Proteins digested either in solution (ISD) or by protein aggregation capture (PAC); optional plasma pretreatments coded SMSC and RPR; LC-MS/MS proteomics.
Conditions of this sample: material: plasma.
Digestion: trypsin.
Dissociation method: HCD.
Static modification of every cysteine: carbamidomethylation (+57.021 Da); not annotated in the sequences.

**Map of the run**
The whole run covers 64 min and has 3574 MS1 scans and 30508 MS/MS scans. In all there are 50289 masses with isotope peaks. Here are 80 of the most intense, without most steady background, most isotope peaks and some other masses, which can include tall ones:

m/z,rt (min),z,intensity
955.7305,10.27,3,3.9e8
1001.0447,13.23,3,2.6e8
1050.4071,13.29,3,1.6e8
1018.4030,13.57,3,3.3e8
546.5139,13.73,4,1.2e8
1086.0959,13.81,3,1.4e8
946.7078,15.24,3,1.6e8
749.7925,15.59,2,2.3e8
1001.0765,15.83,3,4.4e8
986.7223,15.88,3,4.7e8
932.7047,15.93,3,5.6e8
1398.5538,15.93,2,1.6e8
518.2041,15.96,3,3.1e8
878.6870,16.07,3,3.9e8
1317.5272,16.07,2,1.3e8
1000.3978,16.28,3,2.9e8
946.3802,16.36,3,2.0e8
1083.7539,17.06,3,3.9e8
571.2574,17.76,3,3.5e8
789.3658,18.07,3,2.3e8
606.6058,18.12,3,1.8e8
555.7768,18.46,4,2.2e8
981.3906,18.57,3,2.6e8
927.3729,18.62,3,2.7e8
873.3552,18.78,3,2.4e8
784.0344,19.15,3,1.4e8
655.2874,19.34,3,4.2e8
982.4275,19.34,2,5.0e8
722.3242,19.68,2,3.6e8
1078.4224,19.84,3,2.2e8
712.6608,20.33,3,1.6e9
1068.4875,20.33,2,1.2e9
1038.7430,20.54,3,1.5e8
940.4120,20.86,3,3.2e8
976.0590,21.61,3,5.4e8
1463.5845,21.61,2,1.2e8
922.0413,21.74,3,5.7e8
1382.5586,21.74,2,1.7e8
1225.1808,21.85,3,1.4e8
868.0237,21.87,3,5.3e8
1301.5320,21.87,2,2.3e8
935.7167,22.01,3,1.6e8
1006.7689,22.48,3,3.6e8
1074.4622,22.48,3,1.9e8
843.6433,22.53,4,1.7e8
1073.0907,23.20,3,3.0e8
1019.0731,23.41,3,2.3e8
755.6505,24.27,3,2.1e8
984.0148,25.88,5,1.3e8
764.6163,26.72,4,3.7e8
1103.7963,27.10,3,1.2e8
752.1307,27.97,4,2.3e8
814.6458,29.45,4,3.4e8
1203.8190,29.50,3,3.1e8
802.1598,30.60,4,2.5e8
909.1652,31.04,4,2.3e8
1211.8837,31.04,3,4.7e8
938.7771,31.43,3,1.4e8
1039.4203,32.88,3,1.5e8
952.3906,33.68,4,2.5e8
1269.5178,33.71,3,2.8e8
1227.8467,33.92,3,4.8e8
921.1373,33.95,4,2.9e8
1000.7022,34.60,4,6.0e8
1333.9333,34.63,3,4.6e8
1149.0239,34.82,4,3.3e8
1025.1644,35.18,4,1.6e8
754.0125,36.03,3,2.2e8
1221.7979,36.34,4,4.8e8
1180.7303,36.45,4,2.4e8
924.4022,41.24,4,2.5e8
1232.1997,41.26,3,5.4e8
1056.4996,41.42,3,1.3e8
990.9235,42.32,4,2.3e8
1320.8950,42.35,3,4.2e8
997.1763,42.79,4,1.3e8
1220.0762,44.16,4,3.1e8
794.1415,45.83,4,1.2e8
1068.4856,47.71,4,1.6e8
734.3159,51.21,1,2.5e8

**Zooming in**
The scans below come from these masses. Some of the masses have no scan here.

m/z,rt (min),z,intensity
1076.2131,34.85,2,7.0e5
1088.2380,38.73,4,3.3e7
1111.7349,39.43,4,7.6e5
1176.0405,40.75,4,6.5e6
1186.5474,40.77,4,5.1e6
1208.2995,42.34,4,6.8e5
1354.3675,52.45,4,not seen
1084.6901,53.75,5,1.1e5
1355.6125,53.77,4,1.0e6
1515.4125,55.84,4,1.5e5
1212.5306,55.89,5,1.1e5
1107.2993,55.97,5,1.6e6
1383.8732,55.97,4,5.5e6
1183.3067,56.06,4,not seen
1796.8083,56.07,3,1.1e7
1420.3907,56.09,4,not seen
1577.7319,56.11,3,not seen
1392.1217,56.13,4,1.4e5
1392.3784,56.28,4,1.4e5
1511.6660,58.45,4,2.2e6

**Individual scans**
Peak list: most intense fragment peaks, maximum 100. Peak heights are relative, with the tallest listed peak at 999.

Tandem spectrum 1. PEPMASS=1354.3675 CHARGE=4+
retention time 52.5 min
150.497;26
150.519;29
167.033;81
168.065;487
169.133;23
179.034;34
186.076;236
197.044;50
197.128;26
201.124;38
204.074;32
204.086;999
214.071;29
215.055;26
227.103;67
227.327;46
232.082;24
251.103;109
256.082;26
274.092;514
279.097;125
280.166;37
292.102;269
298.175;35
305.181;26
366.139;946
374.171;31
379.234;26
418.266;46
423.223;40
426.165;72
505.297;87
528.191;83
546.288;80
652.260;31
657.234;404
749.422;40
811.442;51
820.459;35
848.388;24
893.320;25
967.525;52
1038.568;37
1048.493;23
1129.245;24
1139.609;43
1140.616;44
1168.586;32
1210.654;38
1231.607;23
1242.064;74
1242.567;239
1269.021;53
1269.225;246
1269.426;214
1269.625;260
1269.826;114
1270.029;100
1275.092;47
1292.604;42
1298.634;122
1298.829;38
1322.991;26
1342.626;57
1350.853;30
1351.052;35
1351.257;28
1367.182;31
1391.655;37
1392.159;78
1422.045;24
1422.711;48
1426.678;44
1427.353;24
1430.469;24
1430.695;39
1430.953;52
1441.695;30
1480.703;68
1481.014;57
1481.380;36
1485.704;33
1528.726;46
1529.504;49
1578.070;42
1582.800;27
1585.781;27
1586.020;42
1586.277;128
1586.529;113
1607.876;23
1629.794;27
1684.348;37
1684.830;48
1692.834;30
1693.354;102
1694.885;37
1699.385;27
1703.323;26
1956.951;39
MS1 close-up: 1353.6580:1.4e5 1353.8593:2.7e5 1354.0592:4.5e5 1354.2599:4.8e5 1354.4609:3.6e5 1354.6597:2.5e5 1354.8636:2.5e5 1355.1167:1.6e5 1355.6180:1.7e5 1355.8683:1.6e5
Annotation: -
Candidate peptides: unidentified

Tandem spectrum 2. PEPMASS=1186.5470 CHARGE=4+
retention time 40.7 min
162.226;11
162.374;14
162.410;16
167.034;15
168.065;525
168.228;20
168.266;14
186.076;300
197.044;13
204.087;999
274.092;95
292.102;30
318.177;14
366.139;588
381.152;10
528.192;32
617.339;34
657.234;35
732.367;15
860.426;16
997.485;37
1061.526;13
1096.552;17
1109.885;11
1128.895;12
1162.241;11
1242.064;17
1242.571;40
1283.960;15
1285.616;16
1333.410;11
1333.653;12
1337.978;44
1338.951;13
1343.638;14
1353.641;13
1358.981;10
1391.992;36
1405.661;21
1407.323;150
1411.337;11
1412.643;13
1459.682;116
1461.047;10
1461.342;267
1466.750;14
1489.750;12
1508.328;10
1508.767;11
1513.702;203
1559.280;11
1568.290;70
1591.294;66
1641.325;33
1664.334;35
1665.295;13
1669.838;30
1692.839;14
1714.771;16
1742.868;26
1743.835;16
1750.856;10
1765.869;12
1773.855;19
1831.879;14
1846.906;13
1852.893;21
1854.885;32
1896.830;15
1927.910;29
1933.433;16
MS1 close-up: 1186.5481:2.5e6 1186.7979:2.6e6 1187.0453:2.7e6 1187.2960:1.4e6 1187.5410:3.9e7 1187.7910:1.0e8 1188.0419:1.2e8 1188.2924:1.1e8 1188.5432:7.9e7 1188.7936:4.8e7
Annotation: ox HexNAc-2H2O = 168.065 | ox HexNAc-H2O = 186.076 | ox HexNAc = 204.087 | y3 = 318.177 | ox HexHexNAc = 366.139 | int(HQD) = 381.152 | ox Hex2HexNAc = 528.192 | y5 = 617.339 | y6 = 732.367 | y7 = 860.426 | y8 = 997.485 | y9 = 1096.552 | Y2+Fuc³⁺ = 1162.241 | Y0²⁺ = 1466.750 | Y1²⁺ = 1568.290 | Y1+Fuc²⁺ = 1641.325 | Y2²⁺ = 1669.838 | Y2+Fuc²⁺ = 1742.868 | Y3²⁺ = 1750.856 | Y4²⁺ = 1831.879
Candidate peptides:
  EEQFNSTFRVVSVLTVVHQDWLNGK, glycosylated (about 1810 Da of glycan, composition uncertain), taking the precursor as the M+1 isotope peak (0.90)

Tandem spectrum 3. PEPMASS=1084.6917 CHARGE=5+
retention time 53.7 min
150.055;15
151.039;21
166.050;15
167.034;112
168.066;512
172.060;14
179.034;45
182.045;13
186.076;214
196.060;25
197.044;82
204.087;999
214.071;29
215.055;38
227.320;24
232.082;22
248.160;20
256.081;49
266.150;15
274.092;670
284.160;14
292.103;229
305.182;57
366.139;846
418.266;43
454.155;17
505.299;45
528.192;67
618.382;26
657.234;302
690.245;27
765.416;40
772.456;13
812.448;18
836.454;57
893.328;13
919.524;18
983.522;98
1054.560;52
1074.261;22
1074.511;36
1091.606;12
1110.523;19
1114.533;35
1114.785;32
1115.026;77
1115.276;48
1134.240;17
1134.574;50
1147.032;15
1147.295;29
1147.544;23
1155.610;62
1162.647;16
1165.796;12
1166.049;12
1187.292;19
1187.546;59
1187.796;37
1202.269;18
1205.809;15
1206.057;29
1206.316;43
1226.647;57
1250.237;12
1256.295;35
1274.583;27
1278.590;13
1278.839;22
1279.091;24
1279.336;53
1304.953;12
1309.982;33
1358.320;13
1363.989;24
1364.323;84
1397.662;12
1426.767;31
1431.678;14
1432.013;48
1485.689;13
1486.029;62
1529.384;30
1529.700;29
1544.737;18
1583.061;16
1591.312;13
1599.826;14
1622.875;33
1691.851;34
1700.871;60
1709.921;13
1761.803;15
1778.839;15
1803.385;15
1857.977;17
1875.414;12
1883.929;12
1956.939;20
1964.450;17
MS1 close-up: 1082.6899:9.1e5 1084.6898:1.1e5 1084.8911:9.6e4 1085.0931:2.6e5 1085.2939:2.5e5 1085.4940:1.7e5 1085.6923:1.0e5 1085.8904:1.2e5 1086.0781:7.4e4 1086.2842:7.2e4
Annotation: ox HexNAc-2H2O = 168.066 | ox HexNAc-H2O = 186.076 | ox HexNAc = 204.087 | y2 = 248.160 | int(SPV-H2O) = 266.150 | ox NeuAc-H2O = 274.092 | int(SPV) = 284.160 | ox NeuAc = 292.103 | y3 = 305.182 | ox HexHexNAc = 366.139 | y4 = 418.266 | y5 = 505.299 | ox Hex2HexNAc = 528.192 | y6 = 618.382 | ox HexHexNAcNeuAc = 657.234 | y7 = 765.416 | y8-CH4SO = 772.456 | y8 = 836.454 | y9-CH4SO = 919.524 | y9 = 983.522 | y10 = 1054.560 | y11-CH4SO = 1091.606 | Y1³⁺ = 1134.240 | Y1³⁺ isotope = 1134.574 | y11 = 1155.610 | y12-CH4SO = 1162.647 | y12 = 1226.647 | Y5³⁺ = 1363.989 | Y5³⁺ isotope = 1364.323 | y14 = 1426.767 | y16 = 1622.875 | Y1²⁺ = 1700.871 | y17 = 1709.921 | Y2+Fuc²⁺ = 1875.414 | Y4²⁺ = 1964.450
Candidate peptides:
  QLAHQSNSTNIFFSPVSIATAFAM(+15.99)LSLGTK plus an N-glycan near 2222 Da; its composition is open (0.90)

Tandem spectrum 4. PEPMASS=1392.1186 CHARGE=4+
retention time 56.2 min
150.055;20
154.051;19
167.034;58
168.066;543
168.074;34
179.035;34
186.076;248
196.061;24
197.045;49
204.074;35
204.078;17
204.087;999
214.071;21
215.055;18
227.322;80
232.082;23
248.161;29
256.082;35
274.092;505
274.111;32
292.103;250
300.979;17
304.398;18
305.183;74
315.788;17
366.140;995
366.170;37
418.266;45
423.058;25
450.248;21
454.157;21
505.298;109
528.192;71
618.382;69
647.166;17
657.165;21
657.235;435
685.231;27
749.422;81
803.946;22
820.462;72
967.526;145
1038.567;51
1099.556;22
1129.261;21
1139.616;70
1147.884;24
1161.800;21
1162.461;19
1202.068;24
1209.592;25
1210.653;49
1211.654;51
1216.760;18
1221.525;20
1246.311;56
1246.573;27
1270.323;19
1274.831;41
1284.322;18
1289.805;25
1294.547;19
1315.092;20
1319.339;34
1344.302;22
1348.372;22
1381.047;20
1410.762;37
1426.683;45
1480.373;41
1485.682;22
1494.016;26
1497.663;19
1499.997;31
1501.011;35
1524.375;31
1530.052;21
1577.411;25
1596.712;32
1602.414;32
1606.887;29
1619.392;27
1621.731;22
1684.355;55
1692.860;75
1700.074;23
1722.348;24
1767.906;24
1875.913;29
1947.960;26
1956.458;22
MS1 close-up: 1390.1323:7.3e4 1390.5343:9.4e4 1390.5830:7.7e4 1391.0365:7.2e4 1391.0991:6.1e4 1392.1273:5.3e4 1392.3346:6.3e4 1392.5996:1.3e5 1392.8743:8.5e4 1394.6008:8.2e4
Annotation: ox HexNAc-2H2O = 168.066 | ox HexNAc-H2O = 186.076 | ox HexNAc = 204.087 | y2 = 248.161 | ox NeuAc-H2O = 274.092 | ox NeuAc = 292.103 | y3 = 305.183 | ox HexHexNAc = 366.140 | y4 = 418.266 | b4 = 450.248 | y5 = 505.298 | ox Hex2HexNAc = 528.192 | y6 = 618.382 | ox HexHexNAcNeuAc = 657.235 | y7 = 749.422 | y16²⁺ = 803.946 | y8 = 820.462 | y9 = 967.526 | y10 = 1038.567 | b21-NH3²⁺ = 1099.556 | y11 = 1139.616 | y12 = 1210.653 | y12 isotope = 1211.654 | y14 = 1410.762 | y16 = 1606.887 | Y1²⁺ = 1692.860 | Y4²⁺ = 1956.458
Candidate peptides:
  QLAHQSNSTNIFFSPVSIATAFAMLSLGTK plus an N-glycan near 2384 Da; its composition is open (0.90)

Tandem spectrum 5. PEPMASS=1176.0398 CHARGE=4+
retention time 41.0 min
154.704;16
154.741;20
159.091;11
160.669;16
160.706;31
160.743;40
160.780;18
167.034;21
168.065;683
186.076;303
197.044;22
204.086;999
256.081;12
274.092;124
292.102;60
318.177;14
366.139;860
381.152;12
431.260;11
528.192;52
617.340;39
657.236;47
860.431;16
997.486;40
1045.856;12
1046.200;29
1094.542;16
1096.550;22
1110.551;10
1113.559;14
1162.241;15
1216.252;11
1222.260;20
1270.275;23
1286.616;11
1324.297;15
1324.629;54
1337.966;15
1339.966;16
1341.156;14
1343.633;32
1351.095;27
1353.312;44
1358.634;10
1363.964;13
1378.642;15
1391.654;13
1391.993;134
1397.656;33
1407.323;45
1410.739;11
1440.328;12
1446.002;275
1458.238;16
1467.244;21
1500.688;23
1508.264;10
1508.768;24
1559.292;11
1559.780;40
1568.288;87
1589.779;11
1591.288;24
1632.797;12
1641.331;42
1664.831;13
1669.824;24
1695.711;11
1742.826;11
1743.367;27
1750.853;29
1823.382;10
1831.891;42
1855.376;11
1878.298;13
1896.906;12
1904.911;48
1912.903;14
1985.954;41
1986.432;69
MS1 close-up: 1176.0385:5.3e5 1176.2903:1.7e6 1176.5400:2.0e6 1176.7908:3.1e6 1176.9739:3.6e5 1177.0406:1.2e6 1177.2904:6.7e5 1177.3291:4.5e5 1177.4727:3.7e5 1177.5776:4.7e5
Annotation: immonium W = 159.091 | ox HexNAc-2H2O = 168.065 | ox HexNAc-H2O = 186.076 | ox HexNAc = 204.086 | y3 = 318.177 | ox HexHexNAc = 366.139 | int(HQD) = 381.152 | y4 = 431.260 | ox Hex2HexNAc = 528.192 | y5 = 617.340 | y7 = 860.431 | y8 = 997.486 | Y1³⁺ = 1045.856 | Y1³⁺ isotope = 1046.200 | Y1+Fuc³⁺ = 1094.542 | y9 = 1096.550 | Y2³⁺ = 1113.559 | Y2+Fuc³⁺ = 1162.241 | Y1²⁺ = 1568.288 | Y1+Fuc²⁺ = 1641.331 | Y2²⁺ = 1669.824 | Y3²⁺ = 1750.853 | Y4²⁺ = 1831.891 | Y5²⁺ = 1912.903
Candidate peptides:
  EEQFNSTFRVVSVLTVVHQDWLNGK plus an N-glycan near 1769 Da; its composition is open (0.90)

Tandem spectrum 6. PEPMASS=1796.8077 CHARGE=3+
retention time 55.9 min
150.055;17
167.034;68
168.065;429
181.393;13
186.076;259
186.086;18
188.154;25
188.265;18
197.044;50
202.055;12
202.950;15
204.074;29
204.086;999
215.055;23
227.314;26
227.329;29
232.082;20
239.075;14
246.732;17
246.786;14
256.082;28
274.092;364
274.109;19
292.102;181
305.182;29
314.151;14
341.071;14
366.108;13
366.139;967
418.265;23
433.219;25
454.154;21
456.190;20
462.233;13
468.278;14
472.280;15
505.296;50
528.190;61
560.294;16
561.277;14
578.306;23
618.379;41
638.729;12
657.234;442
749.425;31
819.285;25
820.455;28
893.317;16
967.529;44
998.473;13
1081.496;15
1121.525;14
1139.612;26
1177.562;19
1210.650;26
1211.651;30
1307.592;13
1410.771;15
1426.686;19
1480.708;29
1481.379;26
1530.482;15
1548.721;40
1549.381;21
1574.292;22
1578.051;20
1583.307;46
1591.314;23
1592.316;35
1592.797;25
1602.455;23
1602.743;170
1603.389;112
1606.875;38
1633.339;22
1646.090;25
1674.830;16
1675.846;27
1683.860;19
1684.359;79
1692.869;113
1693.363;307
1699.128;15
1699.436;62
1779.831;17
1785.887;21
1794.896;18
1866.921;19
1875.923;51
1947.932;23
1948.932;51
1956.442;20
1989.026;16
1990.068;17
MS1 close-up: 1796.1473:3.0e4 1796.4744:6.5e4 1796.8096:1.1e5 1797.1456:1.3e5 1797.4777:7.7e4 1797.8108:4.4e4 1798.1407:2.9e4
Annotation: ox HexNAc-2H2O = 168.065 | ox HexNAc-H2O = 186.076 | ox HexNAc = 204.086 | ox NeuAc-H2O = 274.092 | ox NeuAc = 292.102 | y3 = 305.182 | ox HexHexNAc = 366.139 | y4 = 418.265 | b4-NH3 = 433.219 | int(PVSIA) = 468.278 | y5 = 505.296 | ox Hex2HexNAc = 528.190 | b5-H2O = 560.294 | b5-NH3 = 561.277 | b5 = 578.306 | y6 = 618.379 | ox HexHexNAcNeuAc = 657.234 | y7 = 749.425 | y8 = 820.455 | y9 = 967.529 | b10 = 1081.496 | y11 = 1139.612 | b11-NH3 = 1177.562 | y12 = 1210.650 | y12 isotope = 1211.651 | y14 = 1410.771 | Y0²⁺ = 1591.314 | y16 = 1606.875 | Y1²⁺ = 1692.869 | Y1²⁺ isotope = 1693.363 | Y4²⁺ = 1956.442
Candidate peptides:
  QLAHQSN(+2204.77)STNIFFSPVSIATAFAMLSLGTK selected as M+2 (0.90)

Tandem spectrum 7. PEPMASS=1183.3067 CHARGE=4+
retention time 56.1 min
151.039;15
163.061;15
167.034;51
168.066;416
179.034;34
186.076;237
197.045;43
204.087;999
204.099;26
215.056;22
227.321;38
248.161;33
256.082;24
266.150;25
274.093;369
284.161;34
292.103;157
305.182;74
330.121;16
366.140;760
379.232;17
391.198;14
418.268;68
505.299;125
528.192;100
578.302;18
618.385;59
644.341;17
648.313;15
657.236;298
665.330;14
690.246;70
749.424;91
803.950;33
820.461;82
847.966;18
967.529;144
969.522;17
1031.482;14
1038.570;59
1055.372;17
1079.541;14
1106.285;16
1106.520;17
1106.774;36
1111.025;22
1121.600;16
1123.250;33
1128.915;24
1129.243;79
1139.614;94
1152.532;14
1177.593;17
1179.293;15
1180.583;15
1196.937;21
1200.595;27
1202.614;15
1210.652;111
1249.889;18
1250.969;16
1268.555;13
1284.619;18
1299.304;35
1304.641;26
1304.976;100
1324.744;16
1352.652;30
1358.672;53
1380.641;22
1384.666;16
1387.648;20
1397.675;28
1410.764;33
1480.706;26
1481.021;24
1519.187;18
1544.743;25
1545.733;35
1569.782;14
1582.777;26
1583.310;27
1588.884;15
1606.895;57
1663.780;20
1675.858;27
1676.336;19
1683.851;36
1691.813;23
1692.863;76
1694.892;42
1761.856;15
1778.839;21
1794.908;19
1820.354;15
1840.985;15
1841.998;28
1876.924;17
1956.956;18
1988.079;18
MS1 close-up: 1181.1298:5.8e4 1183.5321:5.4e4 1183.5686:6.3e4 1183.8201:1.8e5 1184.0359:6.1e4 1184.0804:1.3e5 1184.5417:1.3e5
Annotation: ox HexNAc-2H2O = 168.066 | ox HexNAc-H2O = 186.076 | ox HexNAc = 204.087 | y2 = 248.161 | int(SPV-H2O) = 266.150 | ox NeuAc-H2O = 274.093 | int(SPV) = 284.161 | ox NeuAc = 292.103 | y3 = 305.182 | ox HexHexNAc = 366.140 | int(ATAF) = 391.198 | y4 = 418.268 | y5 = 505.299 | ox Hex2HexNAc = 528.192 | b5 = 578.302 | y6 = 618.385 | b6-NH3 = 648.313 | ox HexHexNAcNeuAc = 657.236 | b6 = 665.330 | y7 = 749.424 | y16²⁺ = 803.950 | y8 = 820.461 | y9 = 967.529 | y10 = 1038.570 | y11-H2O = 1121.600 | Y1³⁺ = 1128.915 | Y1³⁺ isotope = 1129.243 | y11 = 1139.614 | y12 = 1210.652 | Y4³⁺ = 1304.641 | Y4³⁺ isotope = 1304.976 | Y5³⁺ = 1358.672 | y14 = 1410.764 | y16-H2O = 1588.884 | y16 = 1606.895 | Y1²⁺ = 1692.863 | y18 = 1840.985 | y18 isotope = 1841.998 | y19 = 1988.079
Candidate peptides:
  QLAHQSNSTNIFFSPVSIATAFAMLSLGTK plus an N-glycan near 1549 Da; its composition is open (0.90)

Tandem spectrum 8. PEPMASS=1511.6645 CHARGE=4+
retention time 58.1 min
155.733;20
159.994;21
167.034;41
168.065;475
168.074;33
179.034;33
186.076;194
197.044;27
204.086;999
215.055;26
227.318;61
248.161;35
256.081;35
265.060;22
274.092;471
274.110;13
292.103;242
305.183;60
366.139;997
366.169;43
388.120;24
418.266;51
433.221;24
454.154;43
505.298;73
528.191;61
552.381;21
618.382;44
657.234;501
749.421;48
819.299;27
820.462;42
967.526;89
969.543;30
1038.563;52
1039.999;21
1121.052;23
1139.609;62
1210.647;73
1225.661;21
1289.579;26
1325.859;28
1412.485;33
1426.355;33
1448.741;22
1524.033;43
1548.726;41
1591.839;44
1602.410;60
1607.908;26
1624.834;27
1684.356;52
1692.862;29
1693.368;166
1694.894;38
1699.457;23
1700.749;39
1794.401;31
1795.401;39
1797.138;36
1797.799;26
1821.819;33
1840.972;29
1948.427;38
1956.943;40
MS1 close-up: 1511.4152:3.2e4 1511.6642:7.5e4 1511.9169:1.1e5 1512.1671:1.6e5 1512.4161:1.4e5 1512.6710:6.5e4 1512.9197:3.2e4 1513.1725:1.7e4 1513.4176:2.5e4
Annotation: ox HexNAc-2H2O = 168.065 | ox HexNAc-H2O = 186.076 | ox HexNAc = 204.086 | y2 = 248.161 | ox NeuAc-H2O = 274.092 | ox NeuAc = 292.103 | y3 = 305.183 | ox HexHexNAc = 366.139 | y4 = 418.266 | b4-NH3 = 433.221 | y5 = 505.298 | ox Hex2HexNAc = 528.191 | y6 = 618.382 | ox HexHexNAcNeuAc = 657.234 | y7 = 749.421 | y8 = 820.462 | y9 = 967.526 | y10 = 1038.563 | y11 = 1139.609 | y12 = 1210.647 | Y1²⁺ = 1692.862 | Y1²⁺ isotope = 1693.368 | Y2²⁺ = 1794.401 | y18 = 1840.972
Candidate peptides:
  QLAHQSN(+2861.00)STNIFFSPVSIATAFAMLSLGTK selected as M+1 (0.90)

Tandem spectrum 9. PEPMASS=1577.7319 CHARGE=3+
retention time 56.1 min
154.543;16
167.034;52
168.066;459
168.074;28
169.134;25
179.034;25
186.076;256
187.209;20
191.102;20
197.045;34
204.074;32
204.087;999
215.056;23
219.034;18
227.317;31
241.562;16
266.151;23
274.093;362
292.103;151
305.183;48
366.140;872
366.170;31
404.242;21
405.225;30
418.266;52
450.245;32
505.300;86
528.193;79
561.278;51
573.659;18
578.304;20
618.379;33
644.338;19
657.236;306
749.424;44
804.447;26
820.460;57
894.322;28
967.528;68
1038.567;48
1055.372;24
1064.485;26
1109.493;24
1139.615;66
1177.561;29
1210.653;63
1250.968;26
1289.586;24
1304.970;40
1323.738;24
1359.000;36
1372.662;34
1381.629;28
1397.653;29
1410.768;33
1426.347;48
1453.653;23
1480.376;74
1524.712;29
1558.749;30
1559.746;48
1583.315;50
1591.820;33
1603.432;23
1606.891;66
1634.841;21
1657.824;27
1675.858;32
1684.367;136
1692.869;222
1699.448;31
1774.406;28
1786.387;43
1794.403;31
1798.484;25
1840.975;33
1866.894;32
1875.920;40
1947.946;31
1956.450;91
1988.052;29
Annotation: ox HexNAc-2H2O = 168.066 | ox HexNAc-H2O = 186.076 | ox HexNAc = 204.087 | ox NeuAc-H2O = 274.093 | ox NeuAc = 292.103 | y3 = 305.183 | ox HexHexNAc = 366.140 | y4 = 418.266 | b4 = 450.245 | y5 = 505.300 | ox Hex2HexNAc = 528.193 | b5-NH3 = 561.278 | b5 = 578.304 | y6 = 618.379 | ox HexHexNAcNeuAc = 657.236 | y7 = 749.424 | y8 = 820.460 | y9 = 967.528 | y10 = 1038.567 | b10-NH3 = 1064.485 | y11 = 1139.615 | b11-NH3 = 1177.561 | y12 = 1210.653 | y13 = 1323.738 | y14 = 1410.768 | y16 = 1606.891 | Y1²⁺ = 1692.869 | Y2²⁺ = 1794.403 | y18 = 1840.975 | Y4²⁺ = 1956.450 | y19 = 1988.052
Candidate peptides:
  QLAHQSN(+1548.54)STNIFFSPVSIATAFAMLSLGTK selected as M+1 (0.90)

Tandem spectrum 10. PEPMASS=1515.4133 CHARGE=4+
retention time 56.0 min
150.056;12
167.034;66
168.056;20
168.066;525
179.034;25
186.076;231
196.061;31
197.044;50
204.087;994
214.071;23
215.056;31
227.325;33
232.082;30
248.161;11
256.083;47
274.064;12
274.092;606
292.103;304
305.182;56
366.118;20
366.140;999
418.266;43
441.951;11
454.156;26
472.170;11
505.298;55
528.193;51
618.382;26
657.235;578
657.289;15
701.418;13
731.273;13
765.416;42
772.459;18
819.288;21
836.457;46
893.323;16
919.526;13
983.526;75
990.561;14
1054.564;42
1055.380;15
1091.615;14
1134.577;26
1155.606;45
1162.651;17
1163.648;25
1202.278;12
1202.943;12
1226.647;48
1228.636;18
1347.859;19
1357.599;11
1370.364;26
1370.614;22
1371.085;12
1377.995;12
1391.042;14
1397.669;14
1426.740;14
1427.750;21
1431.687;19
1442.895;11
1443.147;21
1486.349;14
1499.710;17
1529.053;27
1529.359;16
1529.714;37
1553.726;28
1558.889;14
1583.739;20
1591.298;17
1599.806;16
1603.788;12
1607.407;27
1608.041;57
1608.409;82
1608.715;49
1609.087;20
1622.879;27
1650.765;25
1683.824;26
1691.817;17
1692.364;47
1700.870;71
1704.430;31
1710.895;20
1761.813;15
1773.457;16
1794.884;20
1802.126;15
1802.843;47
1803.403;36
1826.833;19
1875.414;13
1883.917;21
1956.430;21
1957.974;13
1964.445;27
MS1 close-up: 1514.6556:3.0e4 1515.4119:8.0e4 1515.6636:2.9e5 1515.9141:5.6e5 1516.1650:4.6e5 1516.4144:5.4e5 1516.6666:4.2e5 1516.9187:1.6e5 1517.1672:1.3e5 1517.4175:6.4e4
Annotation: ox HexNAc-2H2O = 168.066 | ox HexNAc-H2O = 186.076 | ox HexNAc = 204.087 | y2 = 248.161 | ox NeuAc-H2O = 274.092 | ox NeuAc = 292.103 | y3 = 305.182 | ox HexHexNAc = 366.140 | y4 = 418.266 | y5 = 505.298 | ox Hex2HexNAc = 528.193 | y6 = 618.382 | ox HexHexNAcNeuAc = 657.235 | y7-CH4SO = 701.418 | y7 = 765.416 | y8-CH4SO = 772.459 | y8 = 836.457 | y9-CH4SO = 919.526 | y9 = 983.526 | y10-CH4SO = 990.561 | y10 = 1054.564 | y11-CH4SO = 1091.615 | y11 = 1155.606 | y12-CH4SO = 1162.651 | y12 = 1226.647 | y16-CH4SO = 1558.889 | y16 = 1622.879 | Y1²⁺ = 1700.870 | Y4²⁺ = 1964.445
Candidate peptides:
  QLAHQSN(+2861.00)STNIFFSPVSIATAFAM(+15.99)LSLGTK (0.90)

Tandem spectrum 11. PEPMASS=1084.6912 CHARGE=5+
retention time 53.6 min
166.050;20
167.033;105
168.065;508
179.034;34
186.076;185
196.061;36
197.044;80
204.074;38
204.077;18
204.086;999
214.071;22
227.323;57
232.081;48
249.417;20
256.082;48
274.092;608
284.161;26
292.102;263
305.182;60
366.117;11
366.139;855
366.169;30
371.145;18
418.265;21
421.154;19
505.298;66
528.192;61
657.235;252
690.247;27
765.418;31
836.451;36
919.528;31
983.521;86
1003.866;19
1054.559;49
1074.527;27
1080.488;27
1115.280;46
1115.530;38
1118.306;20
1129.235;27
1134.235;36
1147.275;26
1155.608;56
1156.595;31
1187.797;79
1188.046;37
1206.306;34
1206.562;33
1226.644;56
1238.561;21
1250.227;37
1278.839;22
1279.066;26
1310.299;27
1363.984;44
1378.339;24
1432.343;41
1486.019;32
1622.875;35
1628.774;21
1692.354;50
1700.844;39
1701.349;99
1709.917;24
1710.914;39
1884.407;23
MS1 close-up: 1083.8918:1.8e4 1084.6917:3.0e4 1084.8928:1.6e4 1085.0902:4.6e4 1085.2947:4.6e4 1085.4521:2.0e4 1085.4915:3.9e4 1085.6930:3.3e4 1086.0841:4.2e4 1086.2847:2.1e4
Annotation: ox HexNAc-2H2O = 168.065 | ox HexNAc-H2O = 186.076 | ox HexNAc = 204.086 | ox NeuAc-H2O = 274.092 | int(SPV) = 284.161 | ox NeuAc = 292.102 | y3 = 305.182 | ox HexHexNAc = 366.139 | y4 = 418.265 | y5 = 505.298 | ox Hex2HexNAc = 528.192 | ox HexHexNAcNeuAc = 657.235 | y7 = 765.418 | y8 = 836.451 | y9-CH4SO = 919.528 | y9 = 983.521 | y10 = 1054.559 | Y1³⁺ = 1134.235 | y11 = 1155.608 | y12 = 1226.644 | Y5³⁺ = 1363.984 | y16 = 1622.875 | Y1²⁺ = 1700.844 | Y1²⁺ isotope = 1701.349 | y17 = 1709.917 | y17 isotope = 1710.914
Candidate peptides:
  QLAHQSNSTNIFFSPVSIATAFAM(+15.99)LSLGTK, glycosylated (about 2222 Da of glycan, composition uncertain) (0.90)

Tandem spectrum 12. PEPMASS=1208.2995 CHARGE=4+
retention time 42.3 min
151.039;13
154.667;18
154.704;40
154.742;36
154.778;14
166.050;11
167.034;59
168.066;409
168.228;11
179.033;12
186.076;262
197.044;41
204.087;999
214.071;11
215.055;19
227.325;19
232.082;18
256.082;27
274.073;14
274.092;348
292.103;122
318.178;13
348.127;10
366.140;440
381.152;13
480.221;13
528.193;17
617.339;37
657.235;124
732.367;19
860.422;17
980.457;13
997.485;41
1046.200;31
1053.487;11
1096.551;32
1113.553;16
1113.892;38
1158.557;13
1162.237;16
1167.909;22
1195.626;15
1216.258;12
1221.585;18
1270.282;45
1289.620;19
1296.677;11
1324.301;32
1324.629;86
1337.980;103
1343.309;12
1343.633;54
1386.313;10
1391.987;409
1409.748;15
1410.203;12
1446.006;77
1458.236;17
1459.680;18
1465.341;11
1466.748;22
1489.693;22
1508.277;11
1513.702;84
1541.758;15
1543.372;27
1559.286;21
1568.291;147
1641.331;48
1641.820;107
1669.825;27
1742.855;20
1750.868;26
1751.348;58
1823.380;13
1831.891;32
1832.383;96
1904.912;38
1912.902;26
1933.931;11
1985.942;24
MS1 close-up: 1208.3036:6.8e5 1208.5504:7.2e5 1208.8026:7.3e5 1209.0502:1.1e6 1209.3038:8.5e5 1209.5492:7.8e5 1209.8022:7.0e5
Annotation: ox HexNAc-2H2O = 168.066 | ox HexNAc-H2O = 186.076 | ox HexNAc = 204.087 | ox NeuAc-H2O = 274.092 | ox NeuAc = 292.103 | y3 = 318.178 | ox HexHexNAc = 366.140 | int(HQD) = 381.152 | int(VHQD) = 480.221 | ox Hex2HexNAc = 528.193 | y5 = 617.339 | ox HexHexNAcNeuAc = 657.235 | y6 = 732.367 | y7 = 860.422 | y8-NH3 = 980.457 | y8 = 997.485 | y9 = 1096.551 | Y2³⁺ = 1113.553 | Y2³⁺ isotope = 1113.892 | Y2+Fuc³⁺ = 1162.237 | y10 = 1195.626 | Y4³⁺ = 1221.585 | y11 = 1296.677 | y12 = 1409.748 | Y0²⁺ = 1466.748 | Y1²⁺ = 1568.291 | Y1+Fuc²⁺ = 1641.331 | Y1+Fuc²⁺ isotope = 1641.820 | Y2²⁺ = 1669.825 | Y2+Fuc²⁺ = 1742.855 | Y3²⁺ = 1750.868 | Y4²⁺ = 1831.891 | Y4²⁺ isotope = 1832.383 | Y5²⁺ = 1912.902
Candidate peptides:
  EEQFN(+1897.68)STFRVVSVLTVVHQDWLNGK (0.90)

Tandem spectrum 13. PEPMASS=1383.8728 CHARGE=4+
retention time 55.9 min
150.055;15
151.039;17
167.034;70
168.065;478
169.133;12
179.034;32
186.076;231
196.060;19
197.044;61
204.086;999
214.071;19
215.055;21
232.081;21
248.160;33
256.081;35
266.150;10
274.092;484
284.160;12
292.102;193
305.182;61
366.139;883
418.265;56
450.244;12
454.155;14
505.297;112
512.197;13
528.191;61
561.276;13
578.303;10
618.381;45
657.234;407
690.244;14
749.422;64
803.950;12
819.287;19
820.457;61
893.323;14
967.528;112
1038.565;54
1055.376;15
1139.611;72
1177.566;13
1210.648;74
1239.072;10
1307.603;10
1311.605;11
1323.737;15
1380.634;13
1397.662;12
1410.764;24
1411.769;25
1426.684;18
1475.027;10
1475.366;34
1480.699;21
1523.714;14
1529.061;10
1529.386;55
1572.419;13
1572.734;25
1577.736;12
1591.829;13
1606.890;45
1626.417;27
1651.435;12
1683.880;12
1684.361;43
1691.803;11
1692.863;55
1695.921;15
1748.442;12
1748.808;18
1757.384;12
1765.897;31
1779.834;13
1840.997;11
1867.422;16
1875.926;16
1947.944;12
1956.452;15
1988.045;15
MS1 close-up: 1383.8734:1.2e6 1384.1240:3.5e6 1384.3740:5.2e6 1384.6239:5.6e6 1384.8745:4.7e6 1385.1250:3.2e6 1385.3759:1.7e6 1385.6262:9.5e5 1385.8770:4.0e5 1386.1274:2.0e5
Annotation: ox HexNAc-2H2O = 168.065 | ox HexNAc-H2O = 186.076 | ox HexNAc = 204.086 | y2 = 248.160 | int(SPV-H2O) = 266.150 | ox NeuAc-H2O = 274.092 | int(SPV) = 284.160 | ox NeuAc = 292.102 | y3 = 305.182 | ox HexHexNAc = 366.139 | y4 = 418.265 | b4 = 450.244 | y5 = 505.297 | ox HexHexNAcFuc = 512.197 | ox Hex2HexNAc = 528.191 | b5-NH3 = 561.276 | b5 = 578.303 | y6 = 618.381 | ox HexHexNAcNeuAc = 657.234 | y7 = 749.422 | y16²⁺ = 803.950 | y8 = 820.457 | y9 = 967.528 | y10 = 1038.565 | y11 = 1139.611 | b11-NH3 = 1177.566 | y12 = 1210.648 | y13 = 1323.737 | y14 = 1410.764 | y14 isotope = 1411.769 | y16 = 1606.890 | Y1²⁺ = 1692.863 | Y1+Fuc²⁺ = 1765.897 | y18 = 1840.997 | Y2+Fuc²⁺ = 1867.422 | Y4²⁺ = 1956.452 | y19 = 1988.045
Candidate peptides:
  QLAHQSN(+2350.83)STNIFFSPVSIATAFAMLSLGTK (0.90)

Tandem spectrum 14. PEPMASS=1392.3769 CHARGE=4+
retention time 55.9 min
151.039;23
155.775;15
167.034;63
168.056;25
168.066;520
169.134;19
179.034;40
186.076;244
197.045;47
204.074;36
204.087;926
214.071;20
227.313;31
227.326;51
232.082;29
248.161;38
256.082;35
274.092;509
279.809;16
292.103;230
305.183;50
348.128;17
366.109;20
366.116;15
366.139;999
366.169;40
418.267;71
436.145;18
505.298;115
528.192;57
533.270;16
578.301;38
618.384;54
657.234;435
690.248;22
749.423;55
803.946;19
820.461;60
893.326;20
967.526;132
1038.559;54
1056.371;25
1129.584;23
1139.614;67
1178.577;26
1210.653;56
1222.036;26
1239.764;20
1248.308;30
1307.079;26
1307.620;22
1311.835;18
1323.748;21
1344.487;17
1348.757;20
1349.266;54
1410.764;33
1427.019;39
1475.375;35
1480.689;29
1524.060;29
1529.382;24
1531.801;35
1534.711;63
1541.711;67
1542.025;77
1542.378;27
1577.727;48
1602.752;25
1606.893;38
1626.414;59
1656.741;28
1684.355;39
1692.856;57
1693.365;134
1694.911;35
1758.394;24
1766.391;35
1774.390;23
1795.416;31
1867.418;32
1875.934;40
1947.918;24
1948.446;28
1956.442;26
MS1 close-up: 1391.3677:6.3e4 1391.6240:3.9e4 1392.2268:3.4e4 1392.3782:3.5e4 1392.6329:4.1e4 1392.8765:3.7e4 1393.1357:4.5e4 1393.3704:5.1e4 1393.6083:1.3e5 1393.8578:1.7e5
Annotation: ox HexNAc-2H2O = 168.066 | ox HexNAc-H2O = 186.076 | ox HexNAc = 204.087 | y2 = 248.161 | y3 = 305.183 | ox HexHexNAc = 366.139 | y4 = 418.267 | y5 = 505.298 | ox Hex2HexNAc = 528.192 | b5 = 578.301 | y6 = 618.384 | y7 = 749.423 | y16²⁺ = 803.946 | y8 = 820.461 | y9 = 967.526 | y10 = 1038.559 | y11 = 1139.614 | y12 = 1210.653 | y13 = 1323.748 | y14 = 1410.764 | y16 = 1606.893 | Y1²⁺ = 1692.856 | Y1²⁺ isotope = 1693.365 | Y2+Fuc²⁺ = 1867.418 | Y4²⁺ = 1956.442
Candidate peptides:
  QLAHQSNSTNIFFSPVSIATAFAMLSLGTK, glycosylated (about 2385 Da of glycan, composition uncertain) (0.90)

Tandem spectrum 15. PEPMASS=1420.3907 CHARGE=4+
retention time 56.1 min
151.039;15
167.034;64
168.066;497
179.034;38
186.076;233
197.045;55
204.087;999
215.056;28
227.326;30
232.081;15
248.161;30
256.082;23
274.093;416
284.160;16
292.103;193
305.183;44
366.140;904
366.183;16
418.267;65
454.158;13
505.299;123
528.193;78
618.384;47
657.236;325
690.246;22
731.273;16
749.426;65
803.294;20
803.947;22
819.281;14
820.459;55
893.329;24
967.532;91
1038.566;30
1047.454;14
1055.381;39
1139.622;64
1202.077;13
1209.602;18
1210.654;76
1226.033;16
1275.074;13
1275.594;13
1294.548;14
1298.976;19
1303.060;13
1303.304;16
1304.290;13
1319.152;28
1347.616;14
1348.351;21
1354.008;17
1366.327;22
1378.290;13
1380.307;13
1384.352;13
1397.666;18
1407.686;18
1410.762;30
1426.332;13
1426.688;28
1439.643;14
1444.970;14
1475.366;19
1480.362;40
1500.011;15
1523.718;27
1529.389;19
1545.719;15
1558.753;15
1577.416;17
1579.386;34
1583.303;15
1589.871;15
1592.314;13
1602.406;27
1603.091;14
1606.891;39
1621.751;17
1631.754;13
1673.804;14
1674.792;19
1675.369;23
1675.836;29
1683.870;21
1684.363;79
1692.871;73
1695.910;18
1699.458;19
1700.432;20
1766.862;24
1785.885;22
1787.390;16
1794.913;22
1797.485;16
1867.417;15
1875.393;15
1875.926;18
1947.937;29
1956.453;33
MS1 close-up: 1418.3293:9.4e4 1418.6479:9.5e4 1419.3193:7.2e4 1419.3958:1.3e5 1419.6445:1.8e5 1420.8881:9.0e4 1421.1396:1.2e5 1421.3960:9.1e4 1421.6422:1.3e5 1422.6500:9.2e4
Annotation: ox HexNAc-2H2O = 168.066 | ox HexNAc-H2O = 186.076 | ox HexNAc = 204.087 | y2 = 248.161 | ox NeuAc-H2O = 274.093 | int(SPV) = 284.160 | ox NeuAc = 292.103 | y3 = 305.183 | ox HexHexNAc = 366.140 | y4 = 418.267 | y5 = 505.299 | ox Hex2HexNAc = 528.193 | y6 = 618.384 | ox HexHexNAcNeuAc = 657.236 | y7 = 749.426 | y16²⁺ = 803.947 | y8 = 820.459 | y9 = 967.532 | y10 = 1038.566 | y11 = 1139.622 | y12 = 1210.654 | y14 = 1410.762 | y16-NH3 = 1589.871 | y16 = 1606.891 | Y1²⁺ = 1692.871 | Y4²⁺ = 1956.453
Candidate peptides:
  QLAHQSN(+2495.87)STNIFFSPVSIATAFAMLSLGTK selected as M+1 (0.90)

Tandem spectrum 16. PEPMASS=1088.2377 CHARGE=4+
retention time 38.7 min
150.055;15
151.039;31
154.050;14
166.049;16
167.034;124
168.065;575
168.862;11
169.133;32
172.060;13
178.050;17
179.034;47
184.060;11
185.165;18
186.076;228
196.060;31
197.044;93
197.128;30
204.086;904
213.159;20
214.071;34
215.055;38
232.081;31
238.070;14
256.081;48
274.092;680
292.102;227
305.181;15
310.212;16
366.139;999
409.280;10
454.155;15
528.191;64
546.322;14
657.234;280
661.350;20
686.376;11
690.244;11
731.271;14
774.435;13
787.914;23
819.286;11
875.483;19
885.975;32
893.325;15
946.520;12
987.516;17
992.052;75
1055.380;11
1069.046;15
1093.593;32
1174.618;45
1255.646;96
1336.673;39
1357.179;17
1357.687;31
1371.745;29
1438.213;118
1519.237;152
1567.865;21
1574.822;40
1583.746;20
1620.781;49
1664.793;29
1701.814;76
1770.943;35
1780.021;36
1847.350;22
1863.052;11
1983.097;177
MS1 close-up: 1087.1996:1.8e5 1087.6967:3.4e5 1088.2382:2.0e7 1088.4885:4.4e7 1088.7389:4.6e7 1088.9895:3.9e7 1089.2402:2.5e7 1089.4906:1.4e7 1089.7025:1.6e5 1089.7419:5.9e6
Annotation: -
Candidate peptides: no peptide assigned

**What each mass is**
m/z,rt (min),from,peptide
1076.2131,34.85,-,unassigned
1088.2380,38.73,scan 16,unassigned
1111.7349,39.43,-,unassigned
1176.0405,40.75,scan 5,"EEQFNSTFRVVSVLTVVHQDWLNGK with an N-glycan of about 1769 Da, composition not settled"
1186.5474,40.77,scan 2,"EEQFNSTFRVVSVLTVVHQDWLNGK, glycosylated (about 1810 Da of glycan, composition uncertain), taking the precursor as the M+1 isotope peak"
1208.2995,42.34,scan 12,EEQFN(+1897.68)STFRVVSVLTVVHQDWLNGK
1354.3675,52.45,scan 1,unassigned
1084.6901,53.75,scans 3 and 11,"QLAHQSNSTNIFFSPVSIATAFAM(+15.99)LSLGTK, glycosylated (about 2222 Da of glycan, composition uncertain)"
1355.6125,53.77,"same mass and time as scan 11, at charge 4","QLAHQSNSTNIFFSPVSIATAFAM(+15.99)LSLGTK with an N-glycan of about 2222 Da, composition not settled"
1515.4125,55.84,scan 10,QLAHQSN(+2861.00)STNIFFSPVSIATAFAM(+15.99)LSLGTK
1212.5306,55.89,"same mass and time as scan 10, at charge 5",QLAHQSN(+2861.00)STNIFFSPVSIATAFAM(+15.99)LSLGTK
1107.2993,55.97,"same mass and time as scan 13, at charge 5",QLAHQSN(+2350.83)STNIFFSPVSIATAFAMLSLGTK
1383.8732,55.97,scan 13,QLAHQSN(+2350.83)STNIFFSPVSIATAFAMLSLGTK
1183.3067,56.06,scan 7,"QLAHQSNSTNIFFSPVSIATAFAMLSLGTK with an N-glycan of about 1549 Da, composition not settled"
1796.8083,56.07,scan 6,QLAHQSN(+2204.77)STNIFFSPVSIATAFAMLSLGTK selected as M+2
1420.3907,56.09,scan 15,QLAHQSN(+2495.87)STNIFFSPVSIATAFAMLSLGTK selected as M+1
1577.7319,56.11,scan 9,QLAHQSN(+1548.54)STNIFFSPVSIATAFAMLSLGTK selected as M+1
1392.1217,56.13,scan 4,"QLAHQSNSTNIFFSPVSIATAFAMLSLGTK, glycosylated (about 2384 Da of glycan, composition uncertain)"
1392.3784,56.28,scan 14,"QLAHQSNSTNIFFSPVSIATAFAMLSLGTK, glycosylated (about 2385 Da of glycan, composition uncertain)"
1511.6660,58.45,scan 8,QLAHQSN(+2861.00)STNIFFSPVSIATAFAMLSLGTK selected as M+1